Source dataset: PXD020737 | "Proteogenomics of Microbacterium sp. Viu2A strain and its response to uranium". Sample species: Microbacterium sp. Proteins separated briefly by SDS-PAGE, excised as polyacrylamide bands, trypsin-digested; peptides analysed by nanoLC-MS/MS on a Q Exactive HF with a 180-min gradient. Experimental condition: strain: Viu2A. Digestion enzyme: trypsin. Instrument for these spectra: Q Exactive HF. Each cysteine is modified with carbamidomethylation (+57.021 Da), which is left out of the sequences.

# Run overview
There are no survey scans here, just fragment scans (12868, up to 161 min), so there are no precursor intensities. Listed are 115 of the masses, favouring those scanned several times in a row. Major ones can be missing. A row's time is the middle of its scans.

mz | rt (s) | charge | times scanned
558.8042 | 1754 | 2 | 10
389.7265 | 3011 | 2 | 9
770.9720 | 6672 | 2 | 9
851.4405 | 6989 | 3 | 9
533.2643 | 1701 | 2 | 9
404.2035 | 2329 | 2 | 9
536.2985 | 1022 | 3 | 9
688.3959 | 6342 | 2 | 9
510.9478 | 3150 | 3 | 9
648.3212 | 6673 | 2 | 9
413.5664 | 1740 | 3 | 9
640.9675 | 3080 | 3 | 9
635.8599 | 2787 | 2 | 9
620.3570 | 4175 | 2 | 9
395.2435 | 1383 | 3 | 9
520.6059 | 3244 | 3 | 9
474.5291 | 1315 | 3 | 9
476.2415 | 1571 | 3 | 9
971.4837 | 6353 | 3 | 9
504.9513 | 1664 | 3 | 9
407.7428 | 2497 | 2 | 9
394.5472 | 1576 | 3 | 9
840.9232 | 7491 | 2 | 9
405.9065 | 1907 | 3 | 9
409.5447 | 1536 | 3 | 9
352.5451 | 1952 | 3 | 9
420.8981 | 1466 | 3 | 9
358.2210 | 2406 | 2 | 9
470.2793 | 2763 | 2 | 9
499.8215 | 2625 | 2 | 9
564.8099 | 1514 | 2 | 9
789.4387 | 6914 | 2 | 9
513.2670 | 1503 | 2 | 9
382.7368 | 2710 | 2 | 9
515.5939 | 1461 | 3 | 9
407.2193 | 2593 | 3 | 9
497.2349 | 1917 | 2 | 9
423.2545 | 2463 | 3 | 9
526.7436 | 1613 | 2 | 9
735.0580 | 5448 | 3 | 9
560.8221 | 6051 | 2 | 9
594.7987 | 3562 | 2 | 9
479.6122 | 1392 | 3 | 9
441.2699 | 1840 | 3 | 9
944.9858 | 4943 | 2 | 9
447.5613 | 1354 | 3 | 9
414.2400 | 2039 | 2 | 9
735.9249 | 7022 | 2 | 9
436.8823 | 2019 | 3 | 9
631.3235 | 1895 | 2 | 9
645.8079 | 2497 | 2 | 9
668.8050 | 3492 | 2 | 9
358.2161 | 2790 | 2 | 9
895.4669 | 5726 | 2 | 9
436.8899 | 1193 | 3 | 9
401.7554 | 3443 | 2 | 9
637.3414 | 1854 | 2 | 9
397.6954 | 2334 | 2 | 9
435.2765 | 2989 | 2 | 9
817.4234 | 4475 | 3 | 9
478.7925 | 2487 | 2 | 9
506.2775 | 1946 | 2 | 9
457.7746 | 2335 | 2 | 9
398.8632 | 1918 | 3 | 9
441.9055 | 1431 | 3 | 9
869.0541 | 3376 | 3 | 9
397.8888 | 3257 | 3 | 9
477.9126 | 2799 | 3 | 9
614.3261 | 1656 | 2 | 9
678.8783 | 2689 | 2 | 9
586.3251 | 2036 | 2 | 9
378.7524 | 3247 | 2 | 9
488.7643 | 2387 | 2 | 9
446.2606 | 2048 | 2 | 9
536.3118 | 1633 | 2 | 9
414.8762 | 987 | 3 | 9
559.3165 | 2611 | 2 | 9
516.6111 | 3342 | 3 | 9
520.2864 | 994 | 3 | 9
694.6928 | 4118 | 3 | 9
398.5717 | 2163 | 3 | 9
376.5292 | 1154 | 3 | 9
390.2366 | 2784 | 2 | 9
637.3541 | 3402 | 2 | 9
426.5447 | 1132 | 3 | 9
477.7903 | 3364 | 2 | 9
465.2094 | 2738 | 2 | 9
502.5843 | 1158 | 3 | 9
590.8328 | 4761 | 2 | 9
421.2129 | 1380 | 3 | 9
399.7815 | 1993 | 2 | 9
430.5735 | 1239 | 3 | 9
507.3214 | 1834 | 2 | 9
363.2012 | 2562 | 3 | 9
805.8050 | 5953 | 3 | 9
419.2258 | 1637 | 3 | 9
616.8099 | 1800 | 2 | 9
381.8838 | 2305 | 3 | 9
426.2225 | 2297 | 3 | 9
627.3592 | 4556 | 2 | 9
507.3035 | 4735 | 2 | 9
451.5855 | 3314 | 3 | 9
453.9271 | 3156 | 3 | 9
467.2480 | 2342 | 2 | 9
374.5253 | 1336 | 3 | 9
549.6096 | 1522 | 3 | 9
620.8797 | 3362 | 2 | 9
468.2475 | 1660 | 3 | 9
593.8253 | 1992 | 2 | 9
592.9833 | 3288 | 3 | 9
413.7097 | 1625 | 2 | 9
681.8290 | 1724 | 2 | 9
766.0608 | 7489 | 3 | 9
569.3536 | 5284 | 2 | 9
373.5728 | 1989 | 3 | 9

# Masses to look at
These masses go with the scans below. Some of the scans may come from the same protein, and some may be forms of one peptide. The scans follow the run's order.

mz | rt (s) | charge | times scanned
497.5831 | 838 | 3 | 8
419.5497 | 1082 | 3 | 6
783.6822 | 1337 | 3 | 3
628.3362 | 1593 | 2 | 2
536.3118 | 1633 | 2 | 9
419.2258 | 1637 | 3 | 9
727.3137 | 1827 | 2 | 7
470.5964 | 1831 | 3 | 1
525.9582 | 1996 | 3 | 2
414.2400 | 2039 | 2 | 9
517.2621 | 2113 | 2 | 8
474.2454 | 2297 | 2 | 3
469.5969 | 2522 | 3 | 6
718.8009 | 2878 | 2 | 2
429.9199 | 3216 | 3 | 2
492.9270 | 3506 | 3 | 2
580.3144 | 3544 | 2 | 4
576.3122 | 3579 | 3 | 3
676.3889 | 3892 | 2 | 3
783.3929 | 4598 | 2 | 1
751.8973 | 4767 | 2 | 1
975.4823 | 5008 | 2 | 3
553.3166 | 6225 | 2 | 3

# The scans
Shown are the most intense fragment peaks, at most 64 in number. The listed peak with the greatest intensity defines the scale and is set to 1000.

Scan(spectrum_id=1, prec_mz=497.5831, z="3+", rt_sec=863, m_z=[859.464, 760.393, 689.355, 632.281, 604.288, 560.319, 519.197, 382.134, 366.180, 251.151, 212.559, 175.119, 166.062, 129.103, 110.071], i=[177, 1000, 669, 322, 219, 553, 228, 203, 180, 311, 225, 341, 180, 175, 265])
Labelled peaks: y(1) at 175.119, y(5) at 560.319, y(6) at 689.355, y(7) at 760.393, y(8) at 859.464, b(2) at 251.151, b(3) at 366.180, b(5) at 632.281, a(5) at 604.288, int(HDE) at 382.134, int(HDEH) at 519.197, imm. H at 110.071
Suggested sequence: LHDEHVAEGEAKR
Match confidence: 99%
Source protein: DivIVA domain-containing protein (NMQ05_07210, A0ACD4B9V8, Microbacterium maritypicum)

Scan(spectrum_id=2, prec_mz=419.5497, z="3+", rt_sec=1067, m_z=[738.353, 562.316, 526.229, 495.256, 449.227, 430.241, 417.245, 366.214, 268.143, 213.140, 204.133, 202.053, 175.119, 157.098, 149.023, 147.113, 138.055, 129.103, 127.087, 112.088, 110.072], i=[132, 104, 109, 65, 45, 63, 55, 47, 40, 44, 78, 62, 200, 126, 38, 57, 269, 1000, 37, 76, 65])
Labelled peaks: y(1) at 175.119, y(3) at 417.245, y(6) 2+ at 366.214, y(8) 2+ at 495.256, b(2) at 268.143, b(4) at 526.229, imm. R-NH3 at 112.088
Suggested sequence: (-17.03)-QREESARLER
Match confidence: 90%
Source protein: DivIVA domain-containing protein (NMQ05_07210, A0ACD4B9V8, Microbacterium maritypicum)

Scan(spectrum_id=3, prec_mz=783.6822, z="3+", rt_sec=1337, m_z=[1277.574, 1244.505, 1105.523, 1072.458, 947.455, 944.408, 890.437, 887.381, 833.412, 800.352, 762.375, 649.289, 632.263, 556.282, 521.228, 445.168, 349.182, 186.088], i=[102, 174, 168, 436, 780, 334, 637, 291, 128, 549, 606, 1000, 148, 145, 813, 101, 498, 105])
Labelled peaks: y(3) at 349.182, y(5) at 521.228, y(6) at 649.289, y(7) at 762.375, y(8) at 833.412, y(9) at 890.437, y(10) at 947.455, y(12) at 1105.523, y(14) at 1277.574, b(6) at 556.282, b(8) at 800.352, b(9) at 887.381, b(10) at 944.408, b(11) at 1072.458, b(13) at 1244.505, y(6)-NH3 at 632.263, int(GQ) at 186.088
Suggested sequence: RVGGADEDSGQGDGTGGAIQGDSSR
Match confidence: 99%
Source protein: Uncharacterized protein (PWF71_15030, A0AAJ5VAC5, Microbacterium maritypicum)

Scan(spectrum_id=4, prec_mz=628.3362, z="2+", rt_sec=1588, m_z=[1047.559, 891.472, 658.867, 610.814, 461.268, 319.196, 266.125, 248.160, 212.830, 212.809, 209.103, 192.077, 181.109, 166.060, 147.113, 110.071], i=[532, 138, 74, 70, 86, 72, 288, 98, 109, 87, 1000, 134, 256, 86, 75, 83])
Labelled peaks: y(1) at 147.113, y(2) at 248.160, y(3) at 319.196, y(5) at 461.268, y(9) at 891.472, y(11) at 1047.559, b(2) at 209.103, b(3) at 266.125, a(2) at 181.109, imm. H at 110.071
Suggested sequence: AHGVTLTDAAATK
Match confidence: 99%
Source protein: Iron-sulfur cluster insertion protein ErpA (erpA, A0ACD4BA84, Microbacterium maritypicum)

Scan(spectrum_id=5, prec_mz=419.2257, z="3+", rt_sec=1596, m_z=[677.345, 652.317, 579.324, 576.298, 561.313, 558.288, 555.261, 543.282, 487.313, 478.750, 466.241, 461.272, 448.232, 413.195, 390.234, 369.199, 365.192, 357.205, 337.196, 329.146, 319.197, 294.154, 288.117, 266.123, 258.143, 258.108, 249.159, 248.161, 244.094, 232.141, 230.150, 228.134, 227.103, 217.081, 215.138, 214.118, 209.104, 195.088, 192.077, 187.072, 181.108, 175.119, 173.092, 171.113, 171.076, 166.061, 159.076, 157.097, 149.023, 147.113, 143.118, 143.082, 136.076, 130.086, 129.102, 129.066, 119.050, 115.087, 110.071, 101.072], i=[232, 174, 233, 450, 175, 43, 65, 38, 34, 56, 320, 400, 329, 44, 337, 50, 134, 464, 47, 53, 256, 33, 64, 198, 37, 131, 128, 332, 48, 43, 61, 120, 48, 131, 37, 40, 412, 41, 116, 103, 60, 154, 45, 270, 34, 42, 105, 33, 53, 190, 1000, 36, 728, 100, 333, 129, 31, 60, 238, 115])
The same neutral mass as scan 4, at another charge and at about the same time. The peaks in common include that scan's b(2), b(3), y(1), y(2), y(3) and y(5).
Labelled peaks: y(1) at 147.113, y(2) at 248.161, y(3) at 319.197, y(4) at 390.234, y(5) at 461.272, y(6) at 576.298, y(7) at 677.345, b(2) at 209.104, b(3) at 266.123, b(4) at 365.192, b(5) at 466.241, b(6) at 579.324, y(1)-H2O at 129.102, y(1)-NH3 at 130.086, y(2)-H2O at 230.150, y(6)-H2O at 558.288, b(5)-H2O at 448.232, b(6)-H2O at 561.313, a(2) at 181.108, a(4) at 337.196, int(AA-CO) at 115.087, int(AA) at 143.082, int(GV) at 157.097, int(DA-CO) at 159.076, int(AT) at 173.092, int(DA) at 187.072, int(HG) at 195.088, int(AAA) at 214.118, int(TL) at 215.138, int(TD) at 217.081, int(DAA) at 258.108, int(GVT) at 258.143, int(TDA) at 288.117, int(HGV) at 294.154, int(DAAA) at 329.146, imm. H at 110.071
Suggested sequence: AHGVTLTDAAATK
Match confidence: 99%
Source protein: Iron-sulfur cluster insertion protein ErpA (erpA, A0ACD4BA84, Microbacterium maritypicum)

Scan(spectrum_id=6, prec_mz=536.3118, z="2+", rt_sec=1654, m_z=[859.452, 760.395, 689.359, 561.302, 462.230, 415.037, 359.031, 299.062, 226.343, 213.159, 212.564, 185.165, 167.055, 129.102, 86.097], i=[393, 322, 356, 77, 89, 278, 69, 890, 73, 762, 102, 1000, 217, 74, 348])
Labelled peaks: y(4) at 462.230, y(5) at 561.302, y(7) at 689.359, y(8) at 760.395, y(9) at 859.452, b(2) at 213.159, y(1)-H2O at 129.102, a(2) at 185.165, imm. L/I at 86.097
Suggested sequence: VIVAGAVSNNK
Match confidence: 99%
Source protein: Pyruvate kinase (pyk, A0AAD4A091, Microbacterium maritypicum)

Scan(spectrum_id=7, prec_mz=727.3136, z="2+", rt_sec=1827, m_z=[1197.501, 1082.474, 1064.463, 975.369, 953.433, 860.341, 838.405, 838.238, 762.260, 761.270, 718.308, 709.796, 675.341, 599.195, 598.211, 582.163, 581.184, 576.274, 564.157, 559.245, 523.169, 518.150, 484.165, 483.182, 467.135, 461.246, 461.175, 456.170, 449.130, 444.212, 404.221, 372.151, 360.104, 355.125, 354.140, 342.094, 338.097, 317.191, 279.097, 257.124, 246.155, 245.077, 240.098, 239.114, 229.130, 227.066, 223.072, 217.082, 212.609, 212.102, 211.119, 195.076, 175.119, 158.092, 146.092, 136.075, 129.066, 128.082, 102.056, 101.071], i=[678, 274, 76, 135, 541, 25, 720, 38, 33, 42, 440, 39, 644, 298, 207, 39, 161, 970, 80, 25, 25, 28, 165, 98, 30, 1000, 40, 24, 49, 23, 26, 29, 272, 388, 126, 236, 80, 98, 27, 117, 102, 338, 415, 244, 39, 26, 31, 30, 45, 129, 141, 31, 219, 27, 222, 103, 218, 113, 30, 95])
Labelled peaks: y(1) at 175.119, y(2) at 246.155, y(3) at 317.191, y(4) at 404.221, y(5) at 461.246, y(6) at 576.274, y(7) at 675.341, y(8) at 838.405, y(9) at 953.433, y(10) at 1082.474, y(11) at 1197.501, b(2) at 257.124, b(3) at 372.151, y(1)-NH3 at 158.092, y(6)-NH3 at 559.245, y(10)-H2O at 1064.463, b(2)-H2O at 239.114, b(2)-NH3 at 240.098, b(3)-H2O at 354.140, b(3)-NH3 at 355.125, b(4)-H2O at 483.182, b(4)-NH3 at 484.165, b(5)-H2O at 598.211, b(5)-NH3 at 599.195, b(6)-H2O at 761.270, b(6)-NH3 at 762.260, b(7)-H2O at 860.341, b(8)-H2O at 975.369, a(1) at 101.071, a(2) at 229.130, parent-H2O 2+ at 718.308, int(DE-CO) at 217.082, int(DE-H2O) at 227.066, int(DE) at 245.077, int(DY) at 279.097, int(DED-H2O) at 342.094, int(DED) at 360.104, int(DEDY) at 523.169, imm. E at 102.056, imm. Y at 136.075
Suggested sequence: QQDEDYVDGSAAR
Match confidence: 99%
Source protein: Ketol-acid reductoisomerase (ilvC, A0ACD4B1R5, Microbacterium maritypicum)

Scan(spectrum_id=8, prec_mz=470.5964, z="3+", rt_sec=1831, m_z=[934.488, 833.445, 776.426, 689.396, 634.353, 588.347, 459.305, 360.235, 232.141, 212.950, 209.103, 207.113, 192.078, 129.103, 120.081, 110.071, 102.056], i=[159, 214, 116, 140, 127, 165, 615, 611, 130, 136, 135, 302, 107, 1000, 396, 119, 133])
Labelled peaks: y(3) at 360.235, y(4) at 459.305, y(5) at 588.347, y(6) at 689.396, y(7) at 776.426, y(8) at 833.445, y(9) at 934.488, b(6) at 634.353, y(1)-H2O at 129.103, imm. E at 102.056, imm. F at 120.081
Suggested sequence: KLSFTGSTEVGRK
Match confidence: 99%
Source protein: NAD-dependent succinate-semialdehyde dehydrogenase (NMQ05_14295, A0ACD4B3R4, Microbacterium maritypicum)

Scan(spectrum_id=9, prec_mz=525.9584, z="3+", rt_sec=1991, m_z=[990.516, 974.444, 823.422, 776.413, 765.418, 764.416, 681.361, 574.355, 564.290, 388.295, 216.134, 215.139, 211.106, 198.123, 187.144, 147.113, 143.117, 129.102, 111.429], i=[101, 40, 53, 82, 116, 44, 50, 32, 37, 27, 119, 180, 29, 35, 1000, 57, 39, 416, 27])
Labelled peaks: y(1) at 147.113, y(3) at 388.295, y(5) at 574.355, y(7) at 776.413, y(9) at 990.516, y(13) 2+ at 681.361, b(2) at 215.139, y(1)-H2O at 129.102, a(2) at 187.144, int(SK-H2O) at 198.123, int(SK) at 216.134
Suggested sequence: TLGVSKDVSDADLKK
Match confidence: 90%
Source protein: DnaJ domain-containing protein (NMQ05_16870, A0ACD4B5J1, Microbacterium maritypicum)

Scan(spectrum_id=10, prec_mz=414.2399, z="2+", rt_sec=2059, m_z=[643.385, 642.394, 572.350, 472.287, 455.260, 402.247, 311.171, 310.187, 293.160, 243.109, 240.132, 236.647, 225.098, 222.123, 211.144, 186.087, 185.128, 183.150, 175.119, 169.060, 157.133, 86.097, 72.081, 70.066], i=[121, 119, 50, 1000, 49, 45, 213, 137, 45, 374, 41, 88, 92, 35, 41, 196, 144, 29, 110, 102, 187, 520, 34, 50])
Labelled peaks: y(1) at 175.119, y(4) at 472.287, y(4) 2+ at 236.647, y(6) at 642.394, b(2) at 186.087, b(3) at 243.109, y(4)-NH3 at 455.260, b(2)-NH3 at 169.060, b(3)-H2O at 225.098, int(IP-CO) at 183.150, int(IP) at 211.144, imm. P at 70.066, imm. L/I at 86.097
Suggested sequence: ANGIPLSR
Match confidence: 98%
Source protein: ATP-binding cassette domain-containing protein (PWF71_15430, A0AAJ6AMQ3, Microbacterium maritypicum)

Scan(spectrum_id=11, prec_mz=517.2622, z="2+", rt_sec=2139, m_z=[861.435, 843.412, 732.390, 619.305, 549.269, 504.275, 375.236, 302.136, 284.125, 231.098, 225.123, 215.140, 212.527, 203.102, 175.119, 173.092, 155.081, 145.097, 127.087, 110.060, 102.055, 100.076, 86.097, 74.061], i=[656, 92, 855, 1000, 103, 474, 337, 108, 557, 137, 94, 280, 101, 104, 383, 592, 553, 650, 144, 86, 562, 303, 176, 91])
Labelled peaks: y(1) at 175.119, y(3) at 375.236, y(4) at 504.275, y(5) at 619.305, y(6) at 732.390, y(7) at 861.435, b(2) at 173.092, b(3) at 302.136, b(2)-H2O at 155.081, b(3)-H2O at 284.125, a(2) at 145.097, int(TE-CO) at 203.102, int(TE) at 231.098, imm. T at 74.061, imm. L/I at 86.097, imm. E at 102.055
Suggested sequence: ATEIDESIR
Match confidence: 99%
Source protein: 30S ribosomal protein S13 (rpsM, A0ACD4B4K8, Microbacterium maritypicum)

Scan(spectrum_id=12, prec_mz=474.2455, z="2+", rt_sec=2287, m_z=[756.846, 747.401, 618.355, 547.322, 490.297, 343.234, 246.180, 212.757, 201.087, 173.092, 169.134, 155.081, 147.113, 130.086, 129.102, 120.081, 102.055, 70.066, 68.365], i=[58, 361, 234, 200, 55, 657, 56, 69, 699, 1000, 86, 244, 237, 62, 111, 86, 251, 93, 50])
Labelled peaks: y(1) at 147.113, y(2) at 246.180, y(3) at 343.234, y(4) at 490.297, y(5) at 547.322, y(6) at 618.355, y(7) at 747.401, b(2) at 201.087, y(1)-H2O at 129.102, y(1)-NH3 at 130.086, a(2) at 173.092, imm. P at 70.066, imm. E at 102.055, imm. F at 120.081
Suggested sequence: AEEAGFPVK
Match confidence: 99%
Source protein: Ketol-acid reductoisomerase (ilvC, A0ACD4B1R5, Microbacterium maritypicum)

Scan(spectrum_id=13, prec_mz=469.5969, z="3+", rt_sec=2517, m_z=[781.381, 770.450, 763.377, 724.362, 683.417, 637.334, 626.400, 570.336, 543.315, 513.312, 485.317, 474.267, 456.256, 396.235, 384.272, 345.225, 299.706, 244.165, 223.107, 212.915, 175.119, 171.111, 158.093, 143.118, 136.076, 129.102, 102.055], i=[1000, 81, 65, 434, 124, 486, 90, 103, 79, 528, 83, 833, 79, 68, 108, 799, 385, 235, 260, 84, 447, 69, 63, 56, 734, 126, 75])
Labelled peaks: y(1) at 175.119, y(3) at 345.225, y(4) at 474.267, y(5) at 637.334, y(6) at 724.362, y(7) at 781.381, b(3) at 384.272, b(4) at 513.312, b(5) at 626.400, b(6) at 683.417, b(7) at 770.450, y(1)-NH3 at 158.093, y(4)-H2O at 456.256, y(7)-H2O at 763.377, a(4) at 485.317, int(IG-CO) at 143.118, int(IG) at 171.111, imm. E at 102.055, imm. Y at 136.076
Suggested sequence: RKVEIGSYEGIR
Match confidence: 75%
Close rivals: RKVEIGSYEGLR, 25%
These differ only by I and L, which have the same mass.
Source protein: 30S ribosomal protein S13 (rpsM, A0ACD4B4K8, Microbacterium maritypicum)

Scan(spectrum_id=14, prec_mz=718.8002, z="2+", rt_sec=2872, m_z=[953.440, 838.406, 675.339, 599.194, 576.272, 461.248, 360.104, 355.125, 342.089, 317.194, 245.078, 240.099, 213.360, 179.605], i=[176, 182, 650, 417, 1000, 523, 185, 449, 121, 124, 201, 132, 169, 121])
Against scan 7, this peptide measures about 17.03 Da lighter. The peaks in common include that scan's y(3), y(5), y(6), y(7), y(8) and y(9). Shifted by that mass: scan 7's b(2) to 240.099, b(3) to 355.125.
Labelled peaks: y(3) at 317.194, y(5) at 461.248, y(6) at 576.272, y(7) at 675.339, y(8) at 838.406, y(9) at 953.440, b(2) at 240.099, b(3) at 355.125, b(5) at 599.194, int(DE) at 245.078, int(DED) at 360.104
Suggested sequence: (-17.03)-QQDEDYVDGSAAR
Match confidence: 99%
Source protein: Ketol-acid reductoisomerase (ilvC, A0ACD4B1R5, Microbacterium maritypicum)

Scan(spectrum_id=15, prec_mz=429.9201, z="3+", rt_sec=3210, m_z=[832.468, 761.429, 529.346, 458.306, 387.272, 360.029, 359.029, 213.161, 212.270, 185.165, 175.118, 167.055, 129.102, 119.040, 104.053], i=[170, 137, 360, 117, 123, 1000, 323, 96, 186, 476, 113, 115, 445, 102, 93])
Labelled peaks: y(1) at 175.118, y(3) at 387.272, y(4) at 458.306, y(5) at 529.346, y(7) at 761.429, y(8) at 832.468, b(2) at 213.161, a(2) at 185.165, imm. M at 104.053
Suggested sequence: VIDKATMAAVIR
Match confidence: 99%
Source protein: DUF4191 domain-containing protein (PWF71_07630, A0AAJ5VE38, Microbacterium maritypicum)

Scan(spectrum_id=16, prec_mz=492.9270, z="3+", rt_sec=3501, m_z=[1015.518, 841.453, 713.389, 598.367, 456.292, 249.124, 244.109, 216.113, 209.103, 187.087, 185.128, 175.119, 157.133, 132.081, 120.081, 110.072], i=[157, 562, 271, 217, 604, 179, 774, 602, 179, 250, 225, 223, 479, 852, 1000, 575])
Labelled peaks: y(1) at 175.119, y(4) at 456.292, y(6) at 598.367, y(7) at 713.389, y(8) at 841.453, b(2) at 244.109, a(2) at 216.113, int(LA-CO) at 157.133, int(LA) at 185.128, int(AH) at 209.103, imm. H at 110.072
Suggested sequence: GWLAAHQDAAPALR
Match confidence: 90%
Source protein: Aminopeptidase N (pepN, A0AAD4A065, Microbacterium maritypicum)

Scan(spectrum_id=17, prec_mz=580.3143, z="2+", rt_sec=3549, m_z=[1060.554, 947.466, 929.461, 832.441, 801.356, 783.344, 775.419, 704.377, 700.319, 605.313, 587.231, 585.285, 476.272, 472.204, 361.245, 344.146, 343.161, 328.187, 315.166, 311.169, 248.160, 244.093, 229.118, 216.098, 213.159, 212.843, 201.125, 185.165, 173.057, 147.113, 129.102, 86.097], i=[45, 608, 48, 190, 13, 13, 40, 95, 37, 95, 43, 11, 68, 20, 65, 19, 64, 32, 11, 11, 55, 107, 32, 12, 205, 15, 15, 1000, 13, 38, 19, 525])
Labelled peaks: y(1) at 147.113, y(2) at 248.160, y(3) at 361.245, y(4) at 476.272, y(5) at 605.313, y(6) at 704.377, y(7) at 775.419, y(8) at 832.441, y(9) at 947.466, y(10) at 1060.554, b(2) at 213.159, b(3) at 328.187, y(1)-H2O at 129.102, y(9)-H2O at 929.461, a(2) at 185.165, int(DG) at 173.057, int(ID-CO) at 201.125, int(ID) at 229.118, int(DGA) at 244.093, int(DGAV) at 343.161, int(VED) at 344.146, imm. L/I at 86.097
Suggested sequence: VIDGAVEDLTK
Match confidence: 99%
Source protein: 50S ribosomal protein L5 (rplE, A0ACD4B3S2, Microbacterium maritypicum)

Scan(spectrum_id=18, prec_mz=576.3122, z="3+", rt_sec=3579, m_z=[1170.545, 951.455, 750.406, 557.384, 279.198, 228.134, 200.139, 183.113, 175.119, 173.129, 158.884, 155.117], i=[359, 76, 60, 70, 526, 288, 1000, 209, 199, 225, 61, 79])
Labelled peaks: y(1) at 175.119, y(4) at 557.384, y(4) 2+ at 279.198, y(12) 2+ at 750.406, b(2) at 228.134, b(10) at 1170.545, a(2) at 200.139
Suggested sequence: NLLEQEGRDDLRLR
Match confidence: 60%
Source protein: Iron-sulfur cluster insertion protein ErpA (erpA, A0ACD4BA84, Microbacterium maritypicum), if the peptide is right

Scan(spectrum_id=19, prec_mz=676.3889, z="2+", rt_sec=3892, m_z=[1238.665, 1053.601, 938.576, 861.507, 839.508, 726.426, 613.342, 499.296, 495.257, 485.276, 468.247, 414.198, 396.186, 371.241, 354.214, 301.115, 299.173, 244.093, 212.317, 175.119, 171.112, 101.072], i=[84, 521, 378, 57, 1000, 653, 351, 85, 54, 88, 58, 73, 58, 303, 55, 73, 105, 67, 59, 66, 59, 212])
Labelled peaks: y(1) at 175.119, y(3) at 371.241, y(4) at 499.296, y(5) at 613.342, y(6) at 726.426, y(7) at 839.508, y(8) at 938.576, y(9) at 1053.601, b(2) at 171.112, b(3) at 299.173, b(4) at 414.198, y(3)-NH3 at 354.214, b(4)-H2O at 396.186, b(5)-H2O at 495.257, int(QD) at 244.093, int(GQD) at 301.115, imm. Q at 101.072
Suggested sequence: LGQDVLLNQPVR
Match confidence: 99%
Source protein: FAD-dependent oxidoreductase (NMQ05_14310, A0ACD4B479, Microbacterium maritypicum)

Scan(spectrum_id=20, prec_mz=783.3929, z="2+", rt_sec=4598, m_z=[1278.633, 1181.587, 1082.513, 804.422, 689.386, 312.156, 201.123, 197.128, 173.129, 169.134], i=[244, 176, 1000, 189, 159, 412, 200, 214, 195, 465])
Labelled peaks: y(8) at 804.422, y(10) at 1082.513, y(11) at 1181.587, y(12) at 1278.633, b(2) at 201.123, a(2) at 173.129, int(PV-CO) at 169.134, int(PV) at 197.128, int(PVD) at 312.156
Suggested sequence: SLSPVDYDSVAASVR
Match confidence: 90%
Source protein: Alpha-ketoacid dehydrogenase subunit beta (NMQ05_09280, A0ACD4B147, Microbacterium maritypicum)

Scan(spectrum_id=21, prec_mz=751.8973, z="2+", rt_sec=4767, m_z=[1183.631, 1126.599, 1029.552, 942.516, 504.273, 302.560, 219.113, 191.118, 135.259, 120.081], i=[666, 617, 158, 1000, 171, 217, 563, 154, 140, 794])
Labelled peaks: y(4) at 504.273, y(8) at 942.516, y(9) at 1029.552, y(10) at 1126.599, y(11) at 1183.631, b(2) at 219.113, a(2) at 191.118, imm. F at 120.081
Suggested sequence: FATGPSPELVELSR
Match confidence: 90%
Source protein: Argininosuccinate lyase (argH, A0AAJ6AS34, Microbacterium maritypicum)

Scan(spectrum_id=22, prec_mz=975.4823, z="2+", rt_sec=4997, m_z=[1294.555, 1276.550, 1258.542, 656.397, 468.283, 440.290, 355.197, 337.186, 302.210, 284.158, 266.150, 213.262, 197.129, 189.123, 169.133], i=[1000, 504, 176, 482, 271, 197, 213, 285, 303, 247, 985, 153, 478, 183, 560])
Labelled peaks: y(2) at 189.123, y(3) at 302.210, y(7) at 656.397, b(12) at 1294.555, b(12)-H2O at 1276.550, int(PV-CO) at 169.133, int(PV) at 197.129, int(PVS-H2O) at 266.150, int(PVS) at 284.158, int(PVSA) at 355.197, int(PVSAI) at 468.283
Suggested sequence: ELDEKSTSTDSTPVSAIGL
Match confidence: 60%
Source protein: DivIVA domain-containing protein (NMQ05_07210, A0ACD4B9V8, Microbacterium maritypicum), if the peptide is right

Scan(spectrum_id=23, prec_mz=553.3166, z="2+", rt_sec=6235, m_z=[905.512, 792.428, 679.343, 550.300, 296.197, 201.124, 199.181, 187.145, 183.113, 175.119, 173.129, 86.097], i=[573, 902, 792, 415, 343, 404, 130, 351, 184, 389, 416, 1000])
Labelled peaks: y(1) at 175.119, y(4) at 550.300, y(5) at 679.343, y(6) at 792.428, y(7) at 905.512, b(2) at 201.124, b(2)-H2O at 183.113, b(3)-H2O at 296.197, a(2) at 173.129, imm. L/I at 86.097
Suggested sequence: VTIIEFLDR
Match confidence: 99%
Source protein: Dihydrolipoyl dehydrogenase (lpdA, A0ACD4B9U1, Microbacterium maritypicum)

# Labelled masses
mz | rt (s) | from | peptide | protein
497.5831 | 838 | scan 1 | LHDEHVAEGEAKR | DivIVA domain-containing protein (A0ACD4B9V8)
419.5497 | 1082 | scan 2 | (-17.03)-QREESARLER | DivIVA domain-containing protein (A0ACD4B9V8)
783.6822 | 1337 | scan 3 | RVGGADEDSGQGDGTGGAIQGDSSR | Uncharacterized protein (A0AAJ5VAC5)
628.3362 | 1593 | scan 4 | AHGVTLTDAAATK | erpA
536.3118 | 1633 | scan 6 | VIVAGAVSNNK | pyk
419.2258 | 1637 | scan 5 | AHGVTLTDAAATK | erpA
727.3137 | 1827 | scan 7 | QQDEDYVDGSAAR | ilvC
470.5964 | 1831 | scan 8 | KLSFTGSTEVGRK | NAD-dependent succinate-semialdehyde dehydrogenase (A0ACD4B3R4)
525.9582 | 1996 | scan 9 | TLGVSKDVSDADLKK | DnaJ domain-containing protein (A0ACD4B5J1)
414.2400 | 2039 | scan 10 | ANGIPLSR | ATP-binding cassette domain-containing protein (A0AAJ6AMQ3)
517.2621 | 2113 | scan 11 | ATEIDESIR | rpsM
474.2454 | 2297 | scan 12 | AEEAGFPVK | ilvC
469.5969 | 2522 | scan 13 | RKVEIGSYEGIR (I or L uncertain) | rpsM
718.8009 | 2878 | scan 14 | (-17.03)-QQDEDYVDGSAAR | ilvC
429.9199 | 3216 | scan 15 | VIDKATMAAVIR | DUF4191 domain-containing protein (A0AAJ5VE38)
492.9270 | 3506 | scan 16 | GWLAAHQDAAPALR | pepN
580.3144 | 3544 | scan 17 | VIDGAVEDLTK | rplE
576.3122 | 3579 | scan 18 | NLLEQEGRDDLRLR (uncertain) | erpA, if the peptide is right
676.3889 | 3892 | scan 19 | LGQDVLLNQPVR | FAD-dependent oxidoreductase (A0ACD4B479)
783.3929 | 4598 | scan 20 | SLSPVDYDSVAASVR | Alpha-ketoacid dehydrogenase subunit beta (A0ACD4B147)
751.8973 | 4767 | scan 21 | FATGPSPELVELSR | argH
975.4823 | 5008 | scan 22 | ELDEKSTSTDSTPVSAIGL (uncertain) | DivIVA domain-containing protein (A0ACD4B9V8), if the peptide is right
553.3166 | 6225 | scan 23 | VTIIEFLDR | lpdA

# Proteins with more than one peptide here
- Scans 1 and 2: 2 peptides of DivIVA domain-containing protein (NMQ05_07210, A0ACD4B9V8, Microbacterium maritypicum). These scans cover residues 104-116 and 138-147 of its 198 residues. Scan 22 may belong here too.
- Scans 7, 12 and 14: 2 peptides of Ketol-acid reductoisomerase (ilvC, A0ACD4B1R5, Microbacterium maritypicum). These scans cover residues 58-66 and 330-342 of its 342 residues.
- Scans 11 and 13: 2 peptides of 30S ribosomal protein S13 (rpsM, A0ACD4B4K8, Microbacterium maritypicum). These scans cover residues 36-44 and 80-91 of its 124 residues.